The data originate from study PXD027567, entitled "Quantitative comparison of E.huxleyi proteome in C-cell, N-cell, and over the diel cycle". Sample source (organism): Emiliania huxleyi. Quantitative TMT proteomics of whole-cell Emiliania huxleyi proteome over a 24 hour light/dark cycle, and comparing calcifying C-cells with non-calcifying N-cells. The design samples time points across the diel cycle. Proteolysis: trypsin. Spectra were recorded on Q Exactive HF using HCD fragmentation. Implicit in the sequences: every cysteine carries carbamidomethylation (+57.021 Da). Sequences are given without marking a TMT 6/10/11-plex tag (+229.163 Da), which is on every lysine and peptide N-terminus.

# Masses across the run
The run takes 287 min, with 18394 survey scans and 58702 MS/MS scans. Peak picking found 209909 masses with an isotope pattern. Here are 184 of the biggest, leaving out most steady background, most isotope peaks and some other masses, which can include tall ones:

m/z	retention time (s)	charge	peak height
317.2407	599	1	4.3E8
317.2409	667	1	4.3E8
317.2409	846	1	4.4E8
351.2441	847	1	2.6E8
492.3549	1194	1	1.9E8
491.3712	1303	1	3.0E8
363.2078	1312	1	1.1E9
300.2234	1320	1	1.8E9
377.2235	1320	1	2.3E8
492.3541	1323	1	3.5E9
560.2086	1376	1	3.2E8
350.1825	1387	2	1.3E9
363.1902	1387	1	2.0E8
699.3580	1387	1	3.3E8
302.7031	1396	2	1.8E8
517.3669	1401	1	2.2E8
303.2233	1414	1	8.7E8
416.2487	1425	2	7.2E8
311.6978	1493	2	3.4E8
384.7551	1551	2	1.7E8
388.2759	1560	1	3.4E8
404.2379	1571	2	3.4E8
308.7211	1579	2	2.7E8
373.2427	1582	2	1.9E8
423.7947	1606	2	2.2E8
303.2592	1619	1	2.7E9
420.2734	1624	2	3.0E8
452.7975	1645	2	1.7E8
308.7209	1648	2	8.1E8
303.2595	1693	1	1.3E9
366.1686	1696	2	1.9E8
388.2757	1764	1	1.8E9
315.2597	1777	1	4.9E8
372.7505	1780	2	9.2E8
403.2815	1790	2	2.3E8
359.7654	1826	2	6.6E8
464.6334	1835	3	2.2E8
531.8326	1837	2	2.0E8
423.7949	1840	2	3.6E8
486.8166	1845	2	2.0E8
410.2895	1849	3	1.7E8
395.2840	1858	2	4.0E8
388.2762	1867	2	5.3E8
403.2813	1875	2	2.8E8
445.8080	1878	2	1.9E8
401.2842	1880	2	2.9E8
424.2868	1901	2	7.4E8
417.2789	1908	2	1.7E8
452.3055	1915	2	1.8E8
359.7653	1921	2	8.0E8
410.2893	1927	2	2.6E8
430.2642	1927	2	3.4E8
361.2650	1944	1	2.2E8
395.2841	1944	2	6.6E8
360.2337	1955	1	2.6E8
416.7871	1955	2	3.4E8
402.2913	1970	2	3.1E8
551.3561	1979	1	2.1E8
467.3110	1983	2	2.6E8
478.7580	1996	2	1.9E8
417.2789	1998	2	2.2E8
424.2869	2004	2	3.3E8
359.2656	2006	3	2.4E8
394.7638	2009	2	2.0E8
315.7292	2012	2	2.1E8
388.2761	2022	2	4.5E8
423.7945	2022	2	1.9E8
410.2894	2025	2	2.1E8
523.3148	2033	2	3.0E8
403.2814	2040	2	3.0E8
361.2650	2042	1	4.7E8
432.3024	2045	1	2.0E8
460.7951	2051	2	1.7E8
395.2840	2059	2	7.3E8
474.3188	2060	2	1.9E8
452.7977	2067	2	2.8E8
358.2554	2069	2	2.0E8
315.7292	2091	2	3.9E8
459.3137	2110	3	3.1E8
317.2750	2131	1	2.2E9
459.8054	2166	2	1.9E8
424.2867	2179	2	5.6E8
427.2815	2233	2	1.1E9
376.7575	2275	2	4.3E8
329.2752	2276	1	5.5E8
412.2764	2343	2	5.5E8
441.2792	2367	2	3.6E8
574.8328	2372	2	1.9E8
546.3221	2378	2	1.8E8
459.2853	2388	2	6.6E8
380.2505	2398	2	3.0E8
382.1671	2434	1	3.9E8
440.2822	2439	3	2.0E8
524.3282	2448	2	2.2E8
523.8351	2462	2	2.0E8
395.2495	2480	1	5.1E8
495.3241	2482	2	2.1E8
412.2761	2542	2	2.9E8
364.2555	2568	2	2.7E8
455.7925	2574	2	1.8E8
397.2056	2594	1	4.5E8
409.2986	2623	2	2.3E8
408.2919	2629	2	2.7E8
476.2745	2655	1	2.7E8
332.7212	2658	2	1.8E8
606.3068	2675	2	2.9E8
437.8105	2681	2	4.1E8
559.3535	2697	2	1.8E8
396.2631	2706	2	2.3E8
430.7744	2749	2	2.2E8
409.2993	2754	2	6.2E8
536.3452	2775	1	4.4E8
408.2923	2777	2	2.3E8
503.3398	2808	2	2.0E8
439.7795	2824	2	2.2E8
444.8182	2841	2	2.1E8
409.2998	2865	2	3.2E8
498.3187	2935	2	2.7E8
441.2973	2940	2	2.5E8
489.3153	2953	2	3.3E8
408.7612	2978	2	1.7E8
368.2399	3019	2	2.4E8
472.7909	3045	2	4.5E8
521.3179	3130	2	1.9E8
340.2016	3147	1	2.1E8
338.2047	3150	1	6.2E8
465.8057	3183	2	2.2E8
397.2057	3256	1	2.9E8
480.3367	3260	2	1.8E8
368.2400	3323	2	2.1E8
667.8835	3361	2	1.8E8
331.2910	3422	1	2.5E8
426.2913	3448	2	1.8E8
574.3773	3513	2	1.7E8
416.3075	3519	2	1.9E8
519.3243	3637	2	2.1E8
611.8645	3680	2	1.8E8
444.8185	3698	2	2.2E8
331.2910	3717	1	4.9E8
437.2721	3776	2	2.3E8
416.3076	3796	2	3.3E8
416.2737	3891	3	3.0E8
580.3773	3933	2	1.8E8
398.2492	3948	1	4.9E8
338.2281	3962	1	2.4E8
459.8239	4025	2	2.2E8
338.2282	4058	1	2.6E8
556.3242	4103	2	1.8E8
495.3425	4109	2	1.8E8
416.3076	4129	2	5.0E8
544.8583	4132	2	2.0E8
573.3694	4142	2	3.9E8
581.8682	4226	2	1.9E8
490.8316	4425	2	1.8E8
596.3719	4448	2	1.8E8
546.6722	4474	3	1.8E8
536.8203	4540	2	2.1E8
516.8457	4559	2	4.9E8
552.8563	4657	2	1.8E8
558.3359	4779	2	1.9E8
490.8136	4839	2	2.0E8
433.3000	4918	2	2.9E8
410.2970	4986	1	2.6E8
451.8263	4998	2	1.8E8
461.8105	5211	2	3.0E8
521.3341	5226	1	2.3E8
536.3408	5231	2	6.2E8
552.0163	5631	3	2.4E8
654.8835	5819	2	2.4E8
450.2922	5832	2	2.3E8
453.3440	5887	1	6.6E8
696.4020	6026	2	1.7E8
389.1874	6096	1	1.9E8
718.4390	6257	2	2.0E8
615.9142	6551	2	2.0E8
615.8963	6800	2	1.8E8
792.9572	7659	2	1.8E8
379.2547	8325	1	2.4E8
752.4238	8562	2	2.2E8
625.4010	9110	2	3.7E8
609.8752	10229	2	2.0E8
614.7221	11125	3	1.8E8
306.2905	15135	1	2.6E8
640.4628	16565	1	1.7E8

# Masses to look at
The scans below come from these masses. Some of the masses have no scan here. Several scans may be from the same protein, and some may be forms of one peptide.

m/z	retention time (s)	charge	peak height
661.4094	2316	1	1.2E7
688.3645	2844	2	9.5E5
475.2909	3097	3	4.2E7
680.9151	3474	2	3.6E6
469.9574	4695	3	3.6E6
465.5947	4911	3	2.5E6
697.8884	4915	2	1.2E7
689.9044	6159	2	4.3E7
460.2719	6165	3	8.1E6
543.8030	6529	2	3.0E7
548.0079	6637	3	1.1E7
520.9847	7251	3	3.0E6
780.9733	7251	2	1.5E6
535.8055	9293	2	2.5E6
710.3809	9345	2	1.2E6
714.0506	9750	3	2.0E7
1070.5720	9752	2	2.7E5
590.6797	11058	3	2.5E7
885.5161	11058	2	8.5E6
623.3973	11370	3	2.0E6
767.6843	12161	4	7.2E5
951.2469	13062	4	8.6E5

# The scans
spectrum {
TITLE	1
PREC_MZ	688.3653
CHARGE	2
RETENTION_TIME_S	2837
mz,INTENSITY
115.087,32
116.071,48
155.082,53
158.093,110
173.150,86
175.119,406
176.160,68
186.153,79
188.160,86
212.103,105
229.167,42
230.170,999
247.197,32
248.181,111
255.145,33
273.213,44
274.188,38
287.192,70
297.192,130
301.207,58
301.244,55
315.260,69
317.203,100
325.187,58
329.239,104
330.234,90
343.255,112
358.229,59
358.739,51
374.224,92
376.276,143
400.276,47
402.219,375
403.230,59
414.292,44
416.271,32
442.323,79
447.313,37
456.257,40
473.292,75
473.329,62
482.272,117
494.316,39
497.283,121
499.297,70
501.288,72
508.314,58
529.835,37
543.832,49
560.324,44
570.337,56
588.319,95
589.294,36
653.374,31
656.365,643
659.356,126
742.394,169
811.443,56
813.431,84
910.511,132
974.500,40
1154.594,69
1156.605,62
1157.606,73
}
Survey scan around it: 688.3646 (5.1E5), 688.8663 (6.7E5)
Peak assignments: 158.093 -> y1-NH3; 175.119 -> y1; 212.103 -> internal PGG; 230.170 -> tag ion; 287.192 -> b1; 325.187 -> internal PGGI; 374.224 -> a2; 402.219 -> b2; 473.292 -> a3; 482.272 -> y5-NH3; 499.297 -> y5; 501.288 -> b3; 560.324 -> a4; 570.337 -> y6; 588.319 -> b4; 653.374 -> y7-CH4SO; 656.365 -> p-CH4SO^2; 659.356 -> b5; 742.394 -> b6-CH4SO; 811.443 -> y9-CH4SO; 813.431 -> b7-CH4SO; 910.511 -> y10-CH4SO
Proposed peptide: GDVSAM[Oxidation]APGGIR (99%)
Source protein: Serine hydroxymethyltransferase (EMIHUDRAFT_433725, R1DPF5)

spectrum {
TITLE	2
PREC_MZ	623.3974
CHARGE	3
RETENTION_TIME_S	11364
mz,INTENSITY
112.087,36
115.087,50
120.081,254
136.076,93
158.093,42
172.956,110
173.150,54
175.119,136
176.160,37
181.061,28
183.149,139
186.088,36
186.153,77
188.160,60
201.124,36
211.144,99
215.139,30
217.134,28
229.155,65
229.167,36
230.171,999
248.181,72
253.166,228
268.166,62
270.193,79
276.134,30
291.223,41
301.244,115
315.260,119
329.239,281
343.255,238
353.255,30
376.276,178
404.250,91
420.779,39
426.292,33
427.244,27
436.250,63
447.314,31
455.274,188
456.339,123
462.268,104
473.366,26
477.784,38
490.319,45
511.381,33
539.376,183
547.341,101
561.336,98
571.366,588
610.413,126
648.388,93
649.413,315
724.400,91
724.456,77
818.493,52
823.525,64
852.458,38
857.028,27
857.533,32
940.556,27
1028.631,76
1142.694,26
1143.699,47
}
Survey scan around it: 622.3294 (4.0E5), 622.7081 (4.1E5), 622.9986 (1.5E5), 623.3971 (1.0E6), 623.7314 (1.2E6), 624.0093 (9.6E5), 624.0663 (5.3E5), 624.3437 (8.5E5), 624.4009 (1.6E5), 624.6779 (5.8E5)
Peak assignments: 112.087 -> immonium R-NH3; 230.171 -> tag ion; 268.166 -> internal PLG; 315.260 -> a1; 343.255 -> b1; 376.276 -> y1; 420.779 -> b5^2; 456.339 -> b2; 490.319 -> y2; 547.341 -> y3; 571.366 -> b3; 648.388 -> y4; 649.413 -> y10^2; 818.493 -> y6; 823.525 -> b5-NH3; 1028.631 -> y8
Proposed peptide: LLDLRPLGLTGNK (99%)
Source protein: Serine hydroxymethyltransferase (EMIHUDRAFT_433725, R1DPF5)

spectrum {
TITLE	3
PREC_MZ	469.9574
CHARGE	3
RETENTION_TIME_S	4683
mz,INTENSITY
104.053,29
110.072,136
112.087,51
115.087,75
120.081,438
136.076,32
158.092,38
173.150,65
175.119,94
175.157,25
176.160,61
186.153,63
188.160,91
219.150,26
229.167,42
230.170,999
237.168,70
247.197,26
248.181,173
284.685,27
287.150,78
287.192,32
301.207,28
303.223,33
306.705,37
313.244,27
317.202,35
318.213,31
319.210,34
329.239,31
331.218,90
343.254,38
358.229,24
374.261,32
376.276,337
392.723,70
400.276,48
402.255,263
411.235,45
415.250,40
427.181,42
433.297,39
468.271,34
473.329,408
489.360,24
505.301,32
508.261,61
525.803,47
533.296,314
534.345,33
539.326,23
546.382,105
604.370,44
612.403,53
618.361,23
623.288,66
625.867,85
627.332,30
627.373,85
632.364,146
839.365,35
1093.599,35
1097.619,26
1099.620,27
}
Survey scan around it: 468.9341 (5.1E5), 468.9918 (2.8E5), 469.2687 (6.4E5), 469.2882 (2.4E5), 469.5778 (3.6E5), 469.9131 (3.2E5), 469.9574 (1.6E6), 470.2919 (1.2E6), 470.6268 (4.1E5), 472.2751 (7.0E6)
Peak assignments: 104.053 -> immonium M; 112.087 -> immonium R-NH3; 120.081 -> immonium F; 230.170 -> tag ion; 237.168 -> y2^2; 303.223 -> a1; 306.705 -> y3-NH3^2; 331.218 -> b1; 374.261 -> a2; 376.276 -> y1; 402.255 -> b2; 468.271 -> b6^2; 473.329 -> y2; 505.301 -> a3; 533.296 -> b3; 539.326 -> y7^2; 604.370 -> a4; 612.403 -> y3-NH3; 632.364 -> b4
Proposed peptide: TAMVFRPK (99%)
Source protein: Serine hydroxymethyltransferase (EMIHUDRAFT_433725, R1DPF5)

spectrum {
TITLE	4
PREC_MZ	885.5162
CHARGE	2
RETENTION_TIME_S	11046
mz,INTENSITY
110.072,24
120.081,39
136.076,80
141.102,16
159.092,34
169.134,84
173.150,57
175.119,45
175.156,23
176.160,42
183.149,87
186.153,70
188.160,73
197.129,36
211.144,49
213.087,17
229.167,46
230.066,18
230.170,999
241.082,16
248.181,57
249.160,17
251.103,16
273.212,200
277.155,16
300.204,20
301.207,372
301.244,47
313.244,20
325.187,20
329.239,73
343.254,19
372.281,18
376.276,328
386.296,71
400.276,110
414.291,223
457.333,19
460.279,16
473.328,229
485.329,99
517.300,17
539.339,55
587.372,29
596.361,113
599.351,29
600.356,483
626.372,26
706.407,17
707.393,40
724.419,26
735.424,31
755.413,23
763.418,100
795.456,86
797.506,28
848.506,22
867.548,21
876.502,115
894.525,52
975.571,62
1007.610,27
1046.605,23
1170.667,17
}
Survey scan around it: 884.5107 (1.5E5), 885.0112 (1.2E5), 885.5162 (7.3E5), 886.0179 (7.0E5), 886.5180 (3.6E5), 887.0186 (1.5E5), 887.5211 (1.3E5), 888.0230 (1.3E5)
Peak assignments: 136.076 -> immonium Y; 230.170 -> tag ion; 249.160 -> internal YL-CO; 273.212 -> a1; 277.155 -> internal YL; 301.207 -> b1; 376.276 -> y1; 386.296 -> a2; 414.291 -> b2; 457.333 -> a3; 485.329 -> b3; 539.339 -> y2; 596.361 -> y3; 600.356 -> b4; 706.407 -> y4-H2O; 707.393 -> y4-NH3; 724.419 -> y4; 735.424 -> a5; 763.418 -> b5; 795.456 -> y5; 848.506 -> a6; 876.502 -> b6; 894.525 -> y6; 975.571 -> b7; 1007.610 -> y7; 1046.605 -> b8; 1170.667 -> y8
Proposed peptide: ALADYLVAQGYK (99%)
Source protein: Serine hydroxymethyltransferase (EMIHUDRAFT_433725, R1DPF5)

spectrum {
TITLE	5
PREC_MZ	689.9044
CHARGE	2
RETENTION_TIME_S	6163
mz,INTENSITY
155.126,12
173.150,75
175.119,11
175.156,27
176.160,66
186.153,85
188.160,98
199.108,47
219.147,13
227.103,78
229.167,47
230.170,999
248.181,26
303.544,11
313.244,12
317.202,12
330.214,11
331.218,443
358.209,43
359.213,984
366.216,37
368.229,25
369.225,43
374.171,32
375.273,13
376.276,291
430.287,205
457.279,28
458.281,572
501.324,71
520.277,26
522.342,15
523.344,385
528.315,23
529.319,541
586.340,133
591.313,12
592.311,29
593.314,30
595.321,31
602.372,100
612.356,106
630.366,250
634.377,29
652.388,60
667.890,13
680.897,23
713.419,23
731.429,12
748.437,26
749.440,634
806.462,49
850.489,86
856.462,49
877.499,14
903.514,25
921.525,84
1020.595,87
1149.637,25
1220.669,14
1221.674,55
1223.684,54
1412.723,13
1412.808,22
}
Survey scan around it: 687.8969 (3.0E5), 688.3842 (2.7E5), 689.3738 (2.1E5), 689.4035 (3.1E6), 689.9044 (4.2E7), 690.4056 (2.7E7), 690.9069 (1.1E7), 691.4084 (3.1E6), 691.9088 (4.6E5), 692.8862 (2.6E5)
Peak assignments: 199.108 -> internal TP; 227.103 -> internal PE; 230.170 -> tag ion; 331.218 -> a1; 359.213 -> b1; 366.216 -> y4-H2O^2; 374.171 -> internal PEF; 376.276 -> y1; 430.287 -> a2; 458.281 -> b2; 501.324 -> a3; 523.344 -> y2; 529.319 -> b3; 602.372 -> a4; 612.356 -> b4-H2O; 630.366 -> b4; 634.377 -> y3-H2O; 652.388 -> y3; 680.897 -> p-H2O^2; 731.429 -> y4-H2O; 749.440 -> y4; 850.489 -> y5; 856.462 -> b6; 903.514 -> y6-H2O; 921.525 -> y6; 1020.595 -> y7
Proposed peptide: EVATPEFK (99%)
Source protein: Serine hydroxymethyltransferase (EMIHUDRAFT_433725, R1DPF5)

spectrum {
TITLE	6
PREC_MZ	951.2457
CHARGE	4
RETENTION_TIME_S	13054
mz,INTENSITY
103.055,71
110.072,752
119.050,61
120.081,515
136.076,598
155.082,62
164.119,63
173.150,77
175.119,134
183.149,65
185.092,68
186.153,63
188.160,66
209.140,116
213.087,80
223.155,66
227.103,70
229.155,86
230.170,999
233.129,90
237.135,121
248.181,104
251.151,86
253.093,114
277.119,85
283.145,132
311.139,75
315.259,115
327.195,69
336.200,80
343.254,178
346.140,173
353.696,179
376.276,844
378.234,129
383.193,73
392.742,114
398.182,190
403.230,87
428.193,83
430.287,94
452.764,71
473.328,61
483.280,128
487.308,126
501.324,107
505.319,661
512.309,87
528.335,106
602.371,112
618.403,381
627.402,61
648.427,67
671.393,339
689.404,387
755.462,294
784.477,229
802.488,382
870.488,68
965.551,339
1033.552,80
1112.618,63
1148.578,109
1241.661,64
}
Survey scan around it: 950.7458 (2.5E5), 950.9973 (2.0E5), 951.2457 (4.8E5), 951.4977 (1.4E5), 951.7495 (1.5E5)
Peak assignments: 110.072 -> immonium H; 120.081 -> immonium F; 136.076 -> immonium Y; 209.140 -> internal HV-CO; 223.155 -> internal HL-CO; 230.170 -> tag ion; 237.135 -> internal HV; 251.151 -> internal HL; 253.093 -> internal DH; 277.119 -> internal FE; 283.145 -> internal YF-CO; 311.139 -> internal YF; 315.259 -> a1; 343.254 -> b1; 376.276 -> y1; 378.234 -> y4^2; 398.182 -> internal PYH; 430.287 -> b2; 473.328 -> a3; 487.308 -> y2-H2O; 501.324 -> b3; 505.319 -> y2; 602.371 -> b4; 618.403 -> y3; 671.393 -> b5-H2O; 689.404 -> b5; 755.462 -> y4; 784.477 -> b6-H2O; 802.488 -> b6; 870.488 -> y5; 965.551 -> b7; 1033.552 -> y6; 1112.618 -> b8; 1148.578 -> y7; 1241.661 -> b9
Proposed peptide: ISATSIYFESLPYHVDSQTGLIDYDHLEK via the M+2 peak (99%)
Source protein: Serine hydroxymethyltransferase (EMIHUDRAFT_433725, R1DPF5)

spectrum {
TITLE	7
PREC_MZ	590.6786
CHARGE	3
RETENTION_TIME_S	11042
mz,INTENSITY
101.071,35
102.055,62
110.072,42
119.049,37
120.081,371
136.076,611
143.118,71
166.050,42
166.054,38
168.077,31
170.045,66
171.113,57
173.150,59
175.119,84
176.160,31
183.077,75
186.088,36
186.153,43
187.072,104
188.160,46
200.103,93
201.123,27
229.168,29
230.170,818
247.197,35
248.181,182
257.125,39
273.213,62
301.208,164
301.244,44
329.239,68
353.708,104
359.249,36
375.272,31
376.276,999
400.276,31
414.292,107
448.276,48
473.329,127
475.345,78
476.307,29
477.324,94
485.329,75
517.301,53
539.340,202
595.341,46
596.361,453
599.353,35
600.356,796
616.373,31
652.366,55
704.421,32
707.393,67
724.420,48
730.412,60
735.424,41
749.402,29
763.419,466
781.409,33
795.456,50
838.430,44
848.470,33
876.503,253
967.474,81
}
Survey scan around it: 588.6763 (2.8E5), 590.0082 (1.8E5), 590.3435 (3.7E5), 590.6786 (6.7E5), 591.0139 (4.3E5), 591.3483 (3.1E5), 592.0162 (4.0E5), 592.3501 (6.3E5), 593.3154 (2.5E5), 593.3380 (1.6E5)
Same neutral mass as scan 4, in a different charge state and at about the same time. The peaks in common include scan 4's b4, b5, b6, y1, y2, y3, y4 and y5.
Peak assignments: 101.071 -> immonium Q; 136.076 -> immonium Y; 143.118 -> internal VA-CO; 171.113 -> internal VA; 186.088 -> internal QG; 187.072 -> internal AD; 200.103 -> internal AQ; 230.170 -> tag ion; 257.125 -> internal AQG; 273.213 -> a1; 301.208 -> b1; 359.249 -> y1-NH3; 376.276 -> y1; 414.292 -> b2; 485.329 -> b3; 539.340 -> y2; 596.361 -> y3; 600.356 -> b4; 707.393 -> y4-NH3; 724.420 -> y4; 735.424 -> a5; 763.419 -> b5; 795.456 -> y5; 876.503 -> b6
Proposed peptide: ALADYLVAQGYK (99%)
Source protein: Serine hydroxymethyltransferase (EMIHUDRAFT_433725, R1DPF5)

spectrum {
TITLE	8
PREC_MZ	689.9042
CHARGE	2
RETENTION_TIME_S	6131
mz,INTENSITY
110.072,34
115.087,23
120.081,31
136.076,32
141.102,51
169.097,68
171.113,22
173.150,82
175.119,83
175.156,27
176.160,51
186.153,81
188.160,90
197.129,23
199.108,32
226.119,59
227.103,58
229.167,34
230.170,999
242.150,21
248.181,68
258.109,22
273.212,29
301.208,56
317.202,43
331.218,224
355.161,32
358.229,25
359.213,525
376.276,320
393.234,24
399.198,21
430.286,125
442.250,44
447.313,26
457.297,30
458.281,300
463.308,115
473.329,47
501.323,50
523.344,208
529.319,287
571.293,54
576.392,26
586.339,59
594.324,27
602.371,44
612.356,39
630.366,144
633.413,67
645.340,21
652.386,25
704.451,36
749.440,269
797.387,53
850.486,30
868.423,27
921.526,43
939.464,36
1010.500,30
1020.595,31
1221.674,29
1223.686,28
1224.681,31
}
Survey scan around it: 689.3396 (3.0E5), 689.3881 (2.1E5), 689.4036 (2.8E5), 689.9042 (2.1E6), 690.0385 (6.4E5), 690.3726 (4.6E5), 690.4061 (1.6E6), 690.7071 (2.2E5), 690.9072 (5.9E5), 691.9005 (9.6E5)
Same precursor as scan 5. Recurring here: scan 5's b4, y1, y2, y3, y4, y5, y6 and y7.
Peak assignments: 120.081 -> immonium F; 171.113 -> internal VA; 199.108 -> internal TP; 227.103 -> internal PE; 230.170 -> tag ion; 331.218 -> a1; 359.213 -> b1; 376.276 -> y1; 430.286 -> a2; 458.281 -> b2; 501.323 -> a3; 523.344 -> y2; 529.319 -> b3; 602.371 -> a4; 612.356 -> b4-H2O; 630.366 -> b4; 652.386 -> y3; 749.440 -> y4; 850.486 -> y5; 921.526 -> y6; 1020.595 -> y7
Proposed peptide: EVATPEFK (99%)
Source protein: Serine hydroxymethyltransferase (EMIHUDRAFT_433725, R1DPF5)
Likely interfering peptide: PDEPEAAAPAGEAGLSK/3 at m/z 690.04, with 442.250 -> b2; 463.308 -> y2; 571.293 -> b3; 576.392 -> y3; 633.413 -> y4; 704.451 -> y5; 797.387 -> b5; 868.423 -> b6; 939.464 -> b7; 1010.500 -> b8

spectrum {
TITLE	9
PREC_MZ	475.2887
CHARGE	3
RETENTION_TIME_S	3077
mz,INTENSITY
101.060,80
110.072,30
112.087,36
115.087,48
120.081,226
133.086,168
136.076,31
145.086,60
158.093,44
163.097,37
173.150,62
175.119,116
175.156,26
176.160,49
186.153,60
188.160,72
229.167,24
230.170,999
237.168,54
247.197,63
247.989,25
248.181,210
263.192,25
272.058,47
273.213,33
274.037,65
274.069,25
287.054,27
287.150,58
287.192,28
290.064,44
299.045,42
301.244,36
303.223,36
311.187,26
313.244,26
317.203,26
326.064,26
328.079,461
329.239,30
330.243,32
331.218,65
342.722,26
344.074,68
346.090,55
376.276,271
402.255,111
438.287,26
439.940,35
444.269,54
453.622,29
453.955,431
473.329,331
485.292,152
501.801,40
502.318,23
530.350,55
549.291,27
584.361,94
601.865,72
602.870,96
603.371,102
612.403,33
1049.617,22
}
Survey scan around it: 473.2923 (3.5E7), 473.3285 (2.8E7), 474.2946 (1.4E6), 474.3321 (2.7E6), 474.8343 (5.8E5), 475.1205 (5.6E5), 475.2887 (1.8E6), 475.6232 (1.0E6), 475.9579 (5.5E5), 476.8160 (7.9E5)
Relative to scan 3, the neutral mass is about 15.99 Da heavier. Recurring here: scan 3's b1, b2, y1, y2 and y2^2. Shifted by that mass: that scan's b3 to 549.291.
Peak assignments: 112.087 -> immonium R-NH3; 120.081 -> immonium F; 230.170 -> tag ion; 237.168 -> y2^2; 303.223 -> a1; 331.218 -> b1; 376.276 -> y1; 402.255 -> b2; 438.287 -> y5^2; 453.955 -> p-CH4SO^3; 473.329 -> y2; 485.292 -> b3-CH4SO; 549.291 -> b3; 584.361 -> b4-CH4SO; 612.403 -> y3-NH3
Proposed peptide: TAM[Oxidation]VFRPK (98%)
Source protein: Serine hydroxymethyltransferase (EMIHUDRAFT_433725, R1DPF5)

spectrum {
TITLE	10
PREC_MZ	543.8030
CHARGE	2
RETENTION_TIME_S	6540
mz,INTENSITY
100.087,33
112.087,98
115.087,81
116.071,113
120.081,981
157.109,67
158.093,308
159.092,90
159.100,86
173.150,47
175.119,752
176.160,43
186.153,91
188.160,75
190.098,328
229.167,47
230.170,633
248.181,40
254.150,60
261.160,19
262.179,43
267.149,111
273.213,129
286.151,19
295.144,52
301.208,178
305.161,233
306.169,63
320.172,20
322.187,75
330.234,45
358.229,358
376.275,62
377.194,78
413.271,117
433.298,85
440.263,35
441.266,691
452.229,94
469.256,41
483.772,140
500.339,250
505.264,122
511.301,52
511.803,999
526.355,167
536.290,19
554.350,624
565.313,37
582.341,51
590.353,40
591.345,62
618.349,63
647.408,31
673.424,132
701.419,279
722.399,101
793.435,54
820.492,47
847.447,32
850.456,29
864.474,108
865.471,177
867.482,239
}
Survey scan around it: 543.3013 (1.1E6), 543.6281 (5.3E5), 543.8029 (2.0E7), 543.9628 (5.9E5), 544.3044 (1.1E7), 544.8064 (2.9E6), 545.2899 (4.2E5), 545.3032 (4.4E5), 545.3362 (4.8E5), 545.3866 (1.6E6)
Peak assignments: 112.087 -> immonium R-NH3; 120.081 -> immonium F; 157.109 -> y1-H2O; 158.093 -> y1-NH3; 175.119 -> y1; 230.170 -> tag ion; 273.213 -> a1; 301.208 -> b1; 305.161 -> y2-NH3; 322.187 -> y2; 330.234 -> a2; 358.229 -> b2; 441.266 -> b3-CH4SO; 452.229 -> y3-NH3; 469.256 -> y3; 505.264 -> b3; 511.803 -> p-CH4SO^2; 554.350 -> b4-CH4SO; 565.313 -> y4-NH3; 582.341 -> y4; 590.353 -> a4; 618.349 -> b4; 701.419 -> b5-CH4SO; 722.399 -> y6-CH4SO
Proposed peptide: AGM[Oxidation]IFFR (99%)
Source protein: Serine hydroxymethyltransferase (EMIHUDRAFT_433725, R1DPF5)

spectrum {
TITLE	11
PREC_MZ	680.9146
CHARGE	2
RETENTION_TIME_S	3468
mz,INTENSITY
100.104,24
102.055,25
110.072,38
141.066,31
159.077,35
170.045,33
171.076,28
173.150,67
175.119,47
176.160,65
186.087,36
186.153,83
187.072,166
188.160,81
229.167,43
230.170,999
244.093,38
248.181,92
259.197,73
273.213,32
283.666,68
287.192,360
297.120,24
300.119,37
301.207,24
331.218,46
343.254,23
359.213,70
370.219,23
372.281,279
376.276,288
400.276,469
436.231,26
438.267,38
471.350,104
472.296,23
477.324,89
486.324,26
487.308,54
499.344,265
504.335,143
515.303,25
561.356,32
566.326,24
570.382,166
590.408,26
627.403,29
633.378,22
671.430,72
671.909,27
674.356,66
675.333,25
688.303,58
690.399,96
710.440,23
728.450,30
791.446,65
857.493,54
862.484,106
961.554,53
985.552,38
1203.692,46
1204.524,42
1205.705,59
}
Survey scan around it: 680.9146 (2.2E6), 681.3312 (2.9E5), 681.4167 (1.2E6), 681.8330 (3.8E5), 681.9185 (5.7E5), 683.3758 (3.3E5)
Peak assignments: 102.055 -> immonium E; 141.066 -> internal TG-H2O; 159.077 -> internal TG; 187.072 -> internal GE; 230.170 -> tag ion; 259.197 -> a1; 287.192 -> b1; 372.281 -> a2; 376.276 -> y1; 400.276 -> b2; 471.350 -> a3; 486.324 -> y2-H2O; 487.308 -> y2-NH3; 499.344 -> b3; 504.335 -> y2; 570.382 -> b4; 633.378 -> y3; 671.430 -> b5; 671.909 -> p-H2O^2; 690.399 -> y4; 710.440 -> b6-H2O; 728.450 -> b6; 791.446 -> y5; 857.493 -> b7; 862.484 -> y6; 961.554 -> y7; 985.552 -> b8
Proposed peptide: GLVATGEQK (99%)
Source protein: Serine hydroxymethyltransferase (EMIHUDRAFT_433725, R1DPF5)

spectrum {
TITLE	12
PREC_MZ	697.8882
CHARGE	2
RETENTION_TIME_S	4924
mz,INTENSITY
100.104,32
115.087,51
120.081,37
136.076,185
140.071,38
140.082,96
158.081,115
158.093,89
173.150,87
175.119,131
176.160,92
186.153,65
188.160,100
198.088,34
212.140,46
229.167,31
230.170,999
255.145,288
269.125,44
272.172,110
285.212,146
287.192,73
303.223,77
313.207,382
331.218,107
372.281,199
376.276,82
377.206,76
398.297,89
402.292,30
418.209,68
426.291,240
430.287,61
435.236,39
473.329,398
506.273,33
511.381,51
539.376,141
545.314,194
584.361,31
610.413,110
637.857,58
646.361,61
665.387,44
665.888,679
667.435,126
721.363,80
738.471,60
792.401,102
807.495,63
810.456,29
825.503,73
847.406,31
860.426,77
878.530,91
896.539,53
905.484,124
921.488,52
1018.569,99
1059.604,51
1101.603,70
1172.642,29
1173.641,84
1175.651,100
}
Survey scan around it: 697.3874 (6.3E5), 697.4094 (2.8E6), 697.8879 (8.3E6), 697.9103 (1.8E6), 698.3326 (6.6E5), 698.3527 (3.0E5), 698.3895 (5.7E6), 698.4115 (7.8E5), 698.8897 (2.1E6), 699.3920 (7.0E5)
Peak assignments: 136.076 -> immonium Y; 158.093 -> y1-NH3; 175.119 -> y1; 230.170 -> tag ion; 255.145 -> y2-NH3; 272.172 -> y2; 377.206 -> b1; 418.209 -> y3-NH3; 426.291 -> b2-CH4SO; 435.236 -> y3; 506.273 -> y4; 539.376 -> b3-CH4SO; 610.413 -> b4-CH4SO; 665.888 -> p-CH4SO^2; 667.435 -> b5-CH4SO; 721.363 -> y7; 738.471 -> b6-CH4SO; 792.401 -> y8; 825.503 -> b7-CH4SO; 896.539 -> b8-CH4SO; 905.484 -> y9; 1018.569 -> y10; 1059.604 -> b9-CH4SO
Proposed peptide: M[Oxidation]IIAGASAYPR (99%)
Source protein: Serine hydroxymethyltransferase (EMIHUDRAFT_433725, R1DPF5)

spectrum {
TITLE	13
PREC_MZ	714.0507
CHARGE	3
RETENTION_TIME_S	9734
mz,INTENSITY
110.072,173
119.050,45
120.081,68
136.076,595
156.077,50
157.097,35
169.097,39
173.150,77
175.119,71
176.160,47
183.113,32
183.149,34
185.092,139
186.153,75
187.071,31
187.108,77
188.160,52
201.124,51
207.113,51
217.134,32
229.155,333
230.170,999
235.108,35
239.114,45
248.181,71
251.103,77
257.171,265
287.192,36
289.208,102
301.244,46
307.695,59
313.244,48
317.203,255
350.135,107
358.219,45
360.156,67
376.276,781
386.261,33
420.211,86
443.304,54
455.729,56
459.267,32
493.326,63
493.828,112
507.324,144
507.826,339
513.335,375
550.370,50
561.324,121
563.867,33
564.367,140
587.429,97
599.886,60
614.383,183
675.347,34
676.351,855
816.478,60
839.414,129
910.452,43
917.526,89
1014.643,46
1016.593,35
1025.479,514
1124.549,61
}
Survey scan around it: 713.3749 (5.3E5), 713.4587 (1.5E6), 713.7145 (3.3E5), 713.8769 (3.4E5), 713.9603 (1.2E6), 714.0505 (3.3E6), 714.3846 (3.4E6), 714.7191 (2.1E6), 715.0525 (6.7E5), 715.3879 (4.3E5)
Peak assignments: 110.072 -> immonium H; 120.081 -> immonium F; 136.076 -> immonium Y; 183.113 -> internal VT-H2O; 187.071 -> internal AD; 201.124 -> internal VT; 207.113 -> internal YA-CO; 230.170 -> tag ion; 235.108 -> internal YA; 239.114 -> internal TH; 257.171 -> y2^2; 289.208 -> a1; 307.695 -> y3^2; 317.203 -> b1; 350.135 -> internal DYA; 358.219 -> y4^2; 360.156 -> internal PFD; 376.276 -> y1; 386.261 -> a2; 459.267 -> y6^2; 513.335 -> y2; 561.324 -> b3; 614.383 -> y3; 676.351 -> b4; 816.478 -> y5; 839.414 -> b5; 910.452 -> b6; 917.526 -> y6; 1016.593 -> y7; 1025.479 -> b7; 1124.549 -> b8
Proposed peptide: SPFDYADVVTTTTHK (99%)
Source protein: Serine hydroxymethyltransferase (EMIHUDRAFT_433725, R1DPF5)

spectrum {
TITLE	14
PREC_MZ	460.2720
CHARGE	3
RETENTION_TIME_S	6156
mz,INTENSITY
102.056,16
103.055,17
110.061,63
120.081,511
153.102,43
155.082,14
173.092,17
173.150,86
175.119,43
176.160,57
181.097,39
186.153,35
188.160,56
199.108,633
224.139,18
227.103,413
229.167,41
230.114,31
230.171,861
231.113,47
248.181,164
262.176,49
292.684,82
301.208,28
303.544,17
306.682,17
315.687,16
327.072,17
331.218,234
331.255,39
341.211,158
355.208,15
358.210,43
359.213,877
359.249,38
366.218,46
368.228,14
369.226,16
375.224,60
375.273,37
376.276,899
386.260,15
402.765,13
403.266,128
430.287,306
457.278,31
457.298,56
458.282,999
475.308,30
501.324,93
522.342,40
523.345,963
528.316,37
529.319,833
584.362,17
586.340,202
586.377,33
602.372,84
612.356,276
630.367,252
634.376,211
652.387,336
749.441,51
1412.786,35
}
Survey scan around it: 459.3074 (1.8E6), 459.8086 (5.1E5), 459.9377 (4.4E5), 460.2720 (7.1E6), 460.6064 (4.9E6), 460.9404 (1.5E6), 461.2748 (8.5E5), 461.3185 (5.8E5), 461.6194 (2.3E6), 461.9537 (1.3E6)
Same neutral mass as scan 5, in a different charge state and at about the same time. The peaks in common include scan 5's b1, b2, b3, b4, y1, y2, y3 and y4.
Peak assignments: 102.056 -> immonium E; 120.081 -> immonium F; 155.082 -> internal AT-H2O; 173.092 -> internal AT; 181.097 -> internal TP-H2O; 199.108 -> internal TP; 227.103 -> internal PE; 230.171 -> tag ion; 262.176 -> y2^2; 331.218 -> a1; 359.213 -> b1; 359.249 -> y1-NH3; 366.218 -> y4-H2O^2; 375.224 -> y4^2; 376.276 -> y1; 430.287 -> a2; 458.282 -> b2; 501.324 -> a3; 523.345 -> y2; 529.319 -> b3; 602.372 -> a4; 612.356 -> b4-H2O; 630.367 -> b4; 634.376 -> y3-H2O; 652.387 -> y3; 749.441 -> y4
Proposed peptide: EVATPEFK (99%)
Source protein: Serine hydroxymethyltransferase (EMIHUDRAFT_433725, R1DPF5)

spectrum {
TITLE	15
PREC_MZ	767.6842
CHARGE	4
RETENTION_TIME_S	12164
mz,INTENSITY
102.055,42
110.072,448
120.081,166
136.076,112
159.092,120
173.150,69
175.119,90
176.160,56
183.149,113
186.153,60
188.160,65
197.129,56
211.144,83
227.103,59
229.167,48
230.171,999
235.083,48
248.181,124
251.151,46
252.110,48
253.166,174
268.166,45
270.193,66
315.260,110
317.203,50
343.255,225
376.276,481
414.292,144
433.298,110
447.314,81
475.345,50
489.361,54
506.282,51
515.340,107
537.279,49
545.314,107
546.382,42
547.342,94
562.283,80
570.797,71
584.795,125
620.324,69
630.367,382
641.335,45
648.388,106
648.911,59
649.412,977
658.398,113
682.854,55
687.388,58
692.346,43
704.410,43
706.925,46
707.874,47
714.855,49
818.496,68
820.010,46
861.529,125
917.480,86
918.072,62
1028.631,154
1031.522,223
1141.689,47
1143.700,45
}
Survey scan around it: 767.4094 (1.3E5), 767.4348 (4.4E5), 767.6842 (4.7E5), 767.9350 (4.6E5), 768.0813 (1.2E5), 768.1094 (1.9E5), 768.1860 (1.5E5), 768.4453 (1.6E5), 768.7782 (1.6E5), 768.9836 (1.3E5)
Peak assignments: 102.055 -> immonium E; 110.072 -> immonium H; 183.149 -> internal PL-CO; 211.144 -> internal PL; 230.171 -> tag ion; 251.151 -> internal HL; 252.110 -> internal NH; 268.166 -> internal PLG; 270.193 -> internal LR; 315.260 -> a1; 343.255 -> b1; 376.276 -> y1; 414.292 -> b2; 515.340 -> b3; 547.342 -> y3; 584.795 -> b9^2; 630.367 -> b4; 641.335 -> b10^2; 648.388 -> y4; 649.412 -> y10^2; 687.388 -> b5; 706.925 -> y11^2; 714.855 -> b11^2; 818.496 -> y6; 820.010 -> y13^2; 917.480 -> b7; 1028.631 -> y8; 1031.522 -> b8
Proposed peptide: LATN[Deamidated]GTENHLM[Oxidation]LLDLRPLGLTGNK via the M+1 peak (90%)
Source protein: Serine hydroxymethyltransferase (EMIHUDRAFT_433725, R1DPF5)

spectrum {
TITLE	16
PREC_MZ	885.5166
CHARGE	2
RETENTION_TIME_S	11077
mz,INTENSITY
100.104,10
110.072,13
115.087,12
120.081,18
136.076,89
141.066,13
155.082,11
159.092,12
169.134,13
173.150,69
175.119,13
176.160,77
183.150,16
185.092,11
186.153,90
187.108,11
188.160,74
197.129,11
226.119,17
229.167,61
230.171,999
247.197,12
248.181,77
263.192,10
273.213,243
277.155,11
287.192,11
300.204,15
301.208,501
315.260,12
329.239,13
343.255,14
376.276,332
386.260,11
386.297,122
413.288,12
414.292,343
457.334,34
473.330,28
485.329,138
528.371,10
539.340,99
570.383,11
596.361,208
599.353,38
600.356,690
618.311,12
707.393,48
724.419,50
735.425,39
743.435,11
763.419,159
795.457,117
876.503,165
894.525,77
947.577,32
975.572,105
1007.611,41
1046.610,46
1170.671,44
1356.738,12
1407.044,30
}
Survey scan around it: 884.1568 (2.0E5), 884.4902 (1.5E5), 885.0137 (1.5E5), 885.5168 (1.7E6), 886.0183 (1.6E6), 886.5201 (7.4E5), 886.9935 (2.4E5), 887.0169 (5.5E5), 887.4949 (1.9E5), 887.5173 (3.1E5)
Same precursor as scan 4. Shared peaks include that scan's y1, y2, y3, y4, y5, y6, y7 and y8.
Peak assignments: 136.076 -> immonium Y; 230.171 -> tag ion; 273.213 -> a1; 277.155 -> internal YL; 301.208 -> b1; 376.276 -> y1; 386.297 -> a2; 414.292 -> b2; 457.334 -> a3; 485.329 -> b3; 539.340 -> y2; 596.361 -> y3; 600.356 -> b4; 707.393 -> y4-NH3; 724.419 -> y4; 735.425 -> a5; 763.419 -> b5; 795.457 -> y5; 876.503 -> b6; 894.525 -> y6; 947.577 -> a7; 975.572 -> b7; 1007.611 -> y7; 1046.610 -> b8; 1170.671 -> y8; 1356.738 -> y10
Proposed peptide: ALADYLVAQGYK (99%)
Source protein: Serine hydroxymethyltransferase (EMIHUDRAFT_433725, R1DPF5)

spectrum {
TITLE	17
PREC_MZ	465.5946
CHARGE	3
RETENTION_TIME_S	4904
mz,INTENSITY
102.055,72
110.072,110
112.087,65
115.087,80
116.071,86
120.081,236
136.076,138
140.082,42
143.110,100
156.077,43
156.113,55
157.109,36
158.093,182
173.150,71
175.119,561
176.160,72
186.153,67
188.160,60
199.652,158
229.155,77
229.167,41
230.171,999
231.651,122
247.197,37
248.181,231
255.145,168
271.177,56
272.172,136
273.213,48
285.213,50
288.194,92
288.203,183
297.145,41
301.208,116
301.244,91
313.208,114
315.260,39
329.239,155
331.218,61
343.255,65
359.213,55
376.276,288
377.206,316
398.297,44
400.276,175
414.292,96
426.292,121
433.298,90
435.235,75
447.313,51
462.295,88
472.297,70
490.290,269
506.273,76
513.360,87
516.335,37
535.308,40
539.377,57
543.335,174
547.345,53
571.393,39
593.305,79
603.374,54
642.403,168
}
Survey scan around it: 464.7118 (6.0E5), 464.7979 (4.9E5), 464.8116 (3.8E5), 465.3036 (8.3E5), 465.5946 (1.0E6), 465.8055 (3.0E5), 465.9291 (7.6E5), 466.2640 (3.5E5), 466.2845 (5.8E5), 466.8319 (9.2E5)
Same neutral mass as scan 12, in a different charge state and at about the same time. Recurring here: that scan's b1, y1, y2, y3 and y4.
Peak assignments: 112.087 -> immonium R-NH3; 136.076 -> immonium Y; 157.109 -> y1-H2O; 158.093 -> y1-NH3; 175.119 -> y1; 230.171 -> tag ion; 255.145 -> y2-NH3; 272.172 -> y2; 377.206 -> b1; 426.292 -> b2-CH4SO; 435.235 -> y3; 462.295 -> a2; 490.290 -> b2; 506.273 -> y4; 539.377 -> b3-CH4SO; 593.305 -> y5; 603.374 -> b3
Proposed peptide: M[Oxidation]IIAGASAYPR (99%)
Source protein: Serine hydroxymethyltransferase (EMIHUDRAFT_433725, R1DPF5)

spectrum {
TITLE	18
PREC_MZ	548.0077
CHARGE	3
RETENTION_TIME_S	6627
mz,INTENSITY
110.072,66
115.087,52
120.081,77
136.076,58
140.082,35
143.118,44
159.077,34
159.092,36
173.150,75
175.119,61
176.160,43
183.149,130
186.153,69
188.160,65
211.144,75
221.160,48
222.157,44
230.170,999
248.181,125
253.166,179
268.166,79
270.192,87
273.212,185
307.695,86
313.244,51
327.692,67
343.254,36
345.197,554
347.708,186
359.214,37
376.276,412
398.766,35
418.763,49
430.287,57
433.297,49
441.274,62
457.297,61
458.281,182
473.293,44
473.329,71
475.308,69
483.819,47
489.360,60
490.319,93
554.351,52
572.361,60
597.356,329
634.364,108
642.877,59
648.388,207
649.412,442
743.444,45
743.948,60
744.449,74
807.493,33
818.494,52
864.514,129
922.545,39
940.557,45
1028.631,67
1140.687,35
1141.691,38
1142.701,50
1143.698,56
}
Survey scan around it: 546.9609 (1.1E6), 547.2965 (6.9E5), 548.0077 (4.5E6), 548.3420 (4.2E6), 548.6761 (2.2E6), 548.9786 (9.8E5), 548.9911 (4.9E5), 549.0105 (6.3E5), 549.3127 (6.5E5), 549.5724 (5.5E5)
Relative to scan 2, the neutral mass is about 226.17 Da lighter. Shared peaks include scan 2's y1, y2, y4, y6, y8 and y10^2. Moved by the same mass, divided by the ion's charge: scan 2's b3 to 345.197 (b1 here), b5^2 to 307.695 (b3^2 here).
Peak assignments: 159.077 -> internal TG; 183.149 -> internal PL-CO; 211.144 -> internal PL; 230.170 -> tag ion; 268.166 -> internal PLG; 270.192 -> internal LR; 307.695 -> b3^2; 345.197 -> b1; 347.708 -> b4-NH3^2; 376.276 -> y1; 430.287 -> a2; 441.274 -> b6^2; 458.281 -> b2; 473.293 -> y2-NH3; 490.319 -> y2; 597.356 -> b3-NH3; 648.388 -> y4; 649.412 -> y10^2; 744.449 -> y5-NH3; 807.493 -> b5-NH3; 818.494 -> y6; 864.514 -> b6-NH3; 1028.631 -> y8
Proposed peptide: DLRPLGLTGNK (99%)
Source protein: Serine hydroxymethyltransferase (EMIHUDRAFT_433725, R1DPF5)

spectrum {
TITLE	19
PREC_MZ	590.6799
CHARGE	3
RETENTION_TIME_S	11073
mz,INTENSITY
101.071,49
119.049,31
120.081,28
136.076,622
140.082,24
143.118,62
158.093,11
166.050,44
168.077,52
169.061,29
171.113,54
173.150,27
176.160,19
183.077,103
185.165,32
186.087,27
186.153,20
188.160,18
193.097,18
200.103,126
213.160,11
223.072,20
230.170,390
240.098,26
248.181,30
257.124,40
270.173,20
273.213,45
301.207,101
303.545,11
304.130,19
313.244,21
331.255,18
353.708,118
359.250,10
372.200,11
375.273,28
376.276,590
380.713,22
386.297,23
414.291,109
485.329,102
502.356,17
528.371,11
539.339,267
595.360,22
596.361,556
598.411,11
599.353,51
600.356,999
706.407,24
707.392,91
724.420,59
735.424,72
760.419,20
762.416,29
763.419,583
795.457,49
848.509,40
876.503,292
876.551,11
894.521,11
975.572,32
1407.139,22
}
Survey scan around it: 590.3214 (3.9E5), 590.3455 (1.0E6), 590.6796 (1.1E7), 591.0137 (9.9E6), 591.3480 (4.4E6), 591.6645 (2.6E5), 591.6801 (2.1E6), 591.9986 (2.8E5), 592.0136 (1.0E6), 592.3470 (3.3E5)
Same neutral mass as scan 4, in a different charge state and at about the same time. Shared peaks include scan 4's b6, b7, y1, y2, y3, y4, y5 and y6.
Peak assignments: 101.071 -> immonium Q; 136.076 -> immonium Y; 143.118 -> internal VA-CO; 158.093 -> internal QG-CO; 171.113 -> internal VA; 185.165 -> internal LV-CO; 186.087 -> internal QG; 200.103 -> internal AQ; 213.160 -> internal LV; 230.170 -> tag ion; 257.124 -> internal AQG; 270.173 -> y2^2; 273.213 -> a1; 301.207 -> b1; 359.250 -> y1-NH3; 376.276 -> y1; 386.297 -> a2; 414.291 -> b2; 485.329 -> b3; 539.339 -> y2; 596.361 -> y3; 600.356 -> b4; 706.407 -> y4-H2O; 707.392 -> y4-NH3; 724.420 -> y4; 735.424 -> a5; 763.419 -> b5; 795.457 -> y5; 848.509 -> a6; 876.503 -> b6; 894.521 -> y6; 975.572 -> b7
Proposed peptide: ALADYLVAQGYK (99%)
Source protein: Serine hydroxymethyltransferase (EMIHUDRAFT_433725, R1DPF5)

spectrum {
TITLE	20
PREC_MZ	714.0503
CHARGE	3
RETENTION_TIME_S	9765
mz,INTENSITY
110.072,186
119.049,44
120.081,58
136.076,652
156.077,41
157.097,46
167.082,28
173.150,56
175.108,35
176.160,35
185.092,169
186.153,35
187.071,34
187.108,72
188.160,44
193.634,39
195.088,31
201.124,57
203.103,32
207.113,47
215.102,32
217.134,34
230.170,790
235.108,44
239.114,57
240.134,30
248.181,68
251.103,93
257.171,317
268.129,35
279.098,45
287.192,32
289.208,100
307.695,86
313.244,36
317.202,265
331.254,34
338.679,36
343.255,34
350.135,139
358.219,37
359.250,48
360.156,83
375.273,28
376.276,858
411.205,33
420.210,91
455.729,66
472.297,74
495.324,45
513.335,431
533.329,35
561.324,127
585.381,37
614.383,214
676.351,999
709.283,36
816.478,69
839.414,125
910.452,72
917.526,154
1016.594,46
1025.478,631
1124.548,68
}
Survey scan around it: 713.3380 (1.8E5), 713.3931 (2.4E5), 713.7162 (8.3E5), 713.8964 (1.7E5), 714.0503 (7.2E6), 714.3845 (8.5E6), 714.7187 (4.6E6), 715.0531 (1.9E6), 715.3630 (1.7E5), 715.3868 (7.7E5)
The same precursor as scan 13. The peaks in common include scan 13's y2, y2^2, y3, y3^2, y4^2, y5, y6 and y7.
Peak assignments: 110.072 -> immonium H; 120.081 -> immonium F; 136.076 -> immonium Y; 175.108 -> internal TT-CO; 185.092 -> internal TT-H2O; 187.071 -> internal AD; 187.108 -> internal DV-CO; 201.124 -> internal VT; 203.103 -> internal TT; 207.113 -> internal YA-CO; 215.102 -> internal DV; 230.170 -> tag ion; 235.108 -> internal YA; 239.114 -> internal TH; 251.103 -> internal DY-CO; 257.171 -> y2^2; 279.098 -> internal DY; 289.208 -> a1; 307.695 -> y3^2; 317.202 -> b1; 350.135 -> internal DYA; 358.219 -> y4^2; 359.250 -> y1-NH3; 360.156 -> internal PFD; 376.276 -> y1; 495.324 -> y2-H2O; 513.335 -> y2; 533.329 -> a3; 561.324 -> b3; 614.383 -> y3; 676.351 -> b4; 709.283 -> internal PFDYAD; 816.478 -> y5; 839.414 -> b5; 910.452 -> b6; 917.526 -> y6; 1016.594 -> y7; 1025.478 -> b7; 1124.548 -> b8
Proposed peptide: SPFDYADVVTTTTHK (99%)
Source protein: Serine hydroxymethyltransferase (EMIHUDRAFT_433725, R1DPF5)

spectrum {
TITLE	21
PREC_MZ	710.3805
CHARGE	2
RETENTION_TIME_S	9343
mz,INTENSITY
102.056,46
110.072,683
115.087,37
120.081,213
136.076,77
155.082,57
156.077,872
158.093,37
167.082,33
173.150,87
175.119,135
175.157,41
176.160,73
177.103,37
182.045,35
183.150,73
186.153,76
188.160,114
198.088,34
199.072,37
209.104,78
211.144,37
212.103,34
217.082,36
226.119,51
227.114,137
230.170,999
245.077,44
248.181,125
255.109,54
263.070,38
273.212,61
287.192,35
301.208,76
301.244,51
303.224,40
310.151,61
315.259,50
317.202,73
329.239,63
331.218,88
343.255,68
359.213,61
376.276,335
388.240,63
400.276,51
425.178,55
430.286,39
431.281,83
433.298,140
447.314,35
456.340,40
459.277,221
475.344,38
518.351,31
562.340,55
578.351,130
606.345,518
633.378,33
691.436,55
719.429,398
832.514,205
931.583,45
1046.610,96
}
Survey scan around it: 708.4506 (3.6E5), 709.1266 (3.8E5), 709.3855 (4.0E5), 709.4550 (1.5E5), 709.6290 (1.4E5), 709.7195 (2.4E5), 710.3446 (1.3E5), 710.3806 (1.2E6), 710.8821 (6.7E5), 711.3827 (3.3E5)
Peak assignments: 110.072 -> immonium H; 120.081 -> immonium F; 156.077 -> y1; 209.104 -> y2-H2O; 227.114 -> y2; 230.170 -> tag ion; 263.070 -> internal DM[Oxidation]; 303.224 -> a1; 310.151 -> y3-CH4SO; 331.218 -> b1; 388.240 -> b2; 425.178 -> y4-CH4SO; 431.281 -> a3; 459.277 -> b3; 578.351 -> a4; 606.345 -> b4; 691.436 -> a5; 719.429 -> b5; 832.514 -> b6; 931.583 -> b7; 1046.610 -> b8
Proposed peptide: TGAFLLVDM[Oxidation]AH (99%)
Source protein: Serine hydroxymethyltransferase (EMIHUDRAFT_433725, R1DPF5)

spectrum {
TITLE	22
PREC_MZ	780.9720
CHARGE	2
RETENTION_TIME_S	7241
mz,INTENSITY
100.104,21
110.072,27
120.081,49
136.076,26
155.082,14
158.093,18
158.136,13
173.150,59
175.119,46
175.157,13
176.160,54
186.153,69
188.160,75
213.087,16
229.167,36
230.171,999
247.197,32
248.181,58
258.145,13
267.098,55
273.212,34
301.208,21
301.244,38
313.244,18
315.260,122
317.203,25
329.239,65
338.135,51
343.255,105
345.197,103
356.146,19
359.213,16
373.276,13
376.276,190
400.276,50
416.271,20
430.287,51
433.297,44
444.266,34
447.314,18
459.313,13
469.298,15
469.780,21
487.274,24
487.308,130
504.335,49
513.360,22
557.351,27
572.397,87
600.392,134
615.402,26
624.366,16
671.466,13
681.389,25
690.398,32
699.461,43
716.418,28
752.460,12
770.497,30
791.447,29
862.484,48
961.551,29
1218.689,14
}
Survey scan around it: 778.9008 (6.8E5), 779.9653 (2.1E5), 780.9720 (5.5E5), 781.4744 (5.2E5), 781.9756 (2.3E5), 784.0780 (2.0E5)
Relative to scan 11, the neutral mass is about 200.11 Da heavier. Recurring here: scan 11's y1, y2, y4, y5, y6 and y7. Moved by the same mass: scan 11's b1 to 487.308 (b3 here), b2 to 600.392 (b4 here), b3 to 699.461 (b5 here), b4 to 770.497 (b6 here).
Peak assignments: 230.171 -> tag ion; 258.145 -> internal SGL; 315.260 -> a1; 343.255 -> b1; 376.276 -> y1; 430.287 -> b2; 459.313 -> a3; 469.298 -> b3-H2O; 487.308 -> b3; 504.335 -> y2; 572.397 -> a4; 600.392 -> b4; 671.466 -> a5; 690.398 -> y4; 699.461 -> b5; 770.497 -> b6; 791.447 -> y5; 862.484 -> y6; 961.551 -> y7; 1218.689 -> y10
Proposed peptide: ISGLVATGEQK (99%)
Source protein: Serine hydroxymethyltransferase (EMIHUDRAFT_433725, R1DPF5)

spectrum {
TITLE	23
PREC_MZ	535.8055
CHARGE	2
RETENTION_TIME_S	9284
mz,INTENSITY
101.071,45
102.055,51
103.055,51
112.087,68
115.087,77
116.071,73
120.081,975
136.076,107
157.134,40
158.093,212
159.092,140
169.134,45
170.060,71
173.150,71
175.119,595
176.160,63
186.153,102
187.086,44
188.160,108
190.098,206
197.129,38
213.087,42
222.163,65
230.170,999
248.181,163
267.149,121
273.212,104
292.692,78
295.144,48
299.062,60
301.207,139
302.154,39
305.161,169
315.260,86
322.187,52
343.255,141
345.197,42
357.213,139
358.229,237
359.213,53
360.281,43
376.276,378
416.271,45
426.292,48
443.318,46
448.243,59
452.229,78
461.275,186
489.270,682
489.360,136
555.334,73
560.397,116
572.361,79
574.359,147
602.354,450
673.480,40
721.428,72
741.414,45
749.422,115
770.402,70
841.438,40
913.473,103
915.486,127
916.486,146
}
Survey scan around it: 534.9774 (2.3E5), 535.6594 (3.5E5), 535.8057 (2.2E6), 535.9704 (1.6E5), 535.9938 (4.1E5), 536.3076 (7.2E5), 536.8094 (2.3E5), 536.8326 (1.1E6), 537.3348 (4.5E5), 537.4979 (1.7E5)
Compared with scan 10, the neutral mass is about 15.99 Da lighter. The peaks in common include scan 10's b1, b2, y1 and y2. Moved by the same mass: scan 10's b3 to 489.270, b4 to 602.354.
Peak assignments: 112.087 -> immonium R-NH3; 120.081 -> immonium F; 158.093 -> y1-NH3; 175.119 -> y1; 230.170 -> tag ion; 267.149 -> internal FF-CO; 273.212 -> a1; 295.144 -> internal FF; 301.207 -> b1; 302.154 -> internal GMI; 305.161 -> y2-NH3; 322.187 -> y2; 358.229 -> b2; 452.229 -> y3-NH3; 461.275 -> a3; 489.270 -> b3; 574.359 -> a4; 602.354 -> b4; 721.428 -> a5; 749.422 -> b5; 770.402 -> y6
Proposed peptide: AGMIFFR (99%)
Source protein: Serine hydroxymethyltransferase (EMIHUDRAFT_433725, R1DPF5)

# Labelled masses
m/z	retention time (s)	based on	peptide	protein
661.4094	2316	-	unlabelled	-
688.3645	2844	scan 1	GDVSAM[Oxidation]APGGIR	Serine hydroxymethyltransferase (R1DPF5)
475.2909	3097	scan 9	TAM[Oxidation]VFRPK	Serine hydroxymethyltransferase (R1DPF5)
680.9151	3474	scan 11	GLVATGEQK	Serine hydroxymethyltransferase (R1DPF5)
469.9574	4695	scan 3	TAMVFRPK	Serine hydroxymethyltransferase (R1DPF5)
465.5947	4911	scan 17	M[Oxidation]IIAGASAYPR	Serine hydroxymethyltransferase (R1DPF5)
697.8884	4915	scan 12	M[Oxidation]IIAGASAYPR	Serine hydroxymethyltransferase (R1DPF5)
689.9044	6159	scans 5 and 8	EVATPEFK	Serine hydroxymethyltransferase (R1DPF5)
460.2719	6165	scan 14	EVATPEFK	Serine hydroxymethyltransferase (R1DPF5)
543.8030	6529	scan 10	AGM[Oxidation]IFFR	Serine hydroxymethyltransferase (R1DPF5)
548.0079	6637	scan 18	DLRPLGLTGNK	Serine hydroxymethyltransferase (R1DPF5)
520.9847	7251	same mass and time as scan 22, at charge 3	ISGLVATGEQK	Serine hydroxymethyltransferase (R1DPF5)
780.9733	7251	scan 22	ISGLVATGEQK	Serine hydroxymethyltransferase (R1DPF5)
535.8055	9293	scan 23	AGMIFFR	Serine hydroxymethyltransferase (R1DPF5)
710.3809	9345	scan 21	TGAFLLVDM[Oxidation]AH	Serine hydroxymethyltransferase (R1DPF5)
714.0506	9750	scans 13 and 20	SPFDYADVVTTTTHK	Serine hydroxymethyltransferase (R1DPF5)
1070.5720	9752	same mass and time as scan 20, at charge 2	SPFDYADVVTTTTHK	Serine hydroxymethyltransferase (R1DPF5)
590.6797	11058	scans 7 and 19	ALADYLVAQGYK	Serine hydroxymethyltransferase (R1DPF5)
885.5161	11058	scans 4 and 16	ALADYLVAQGYK	Serine hydroxymethyltransferase (R1DPF5)
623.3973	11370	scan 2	LLDLRPLGLTGNK	Serine hydroxymethyltransferase (R1DPF5)
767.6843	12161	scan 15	LATN[Deamidated]GTENHLM[Oxidation]LLDLRPLGLTGNK via the M+1 peak	Serine hydroxymethyltransferase (R1DPF5)
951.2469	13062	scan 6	ISATSIYFESLPYHVDSQTGLIDYDHLEK via the M+2 peak	Serine hydroxymethyltransferase (R1DPF5)

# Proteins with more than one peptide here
- Scans 1, 2, 3, 4, 5, 6, 7, 8, 9, 10, 11, 12, 13, 14, 15, 16, 17, 18, 19, 20, 21, 22 and 23: 14 peptides of Serine hydroxymethyltransferase (EMIHUDRAFT_433725, R1DPF5). These scans cover residues 143-190, 204-240, 247-253, 298-305, 317-352 and 371-382 of its 458 residues.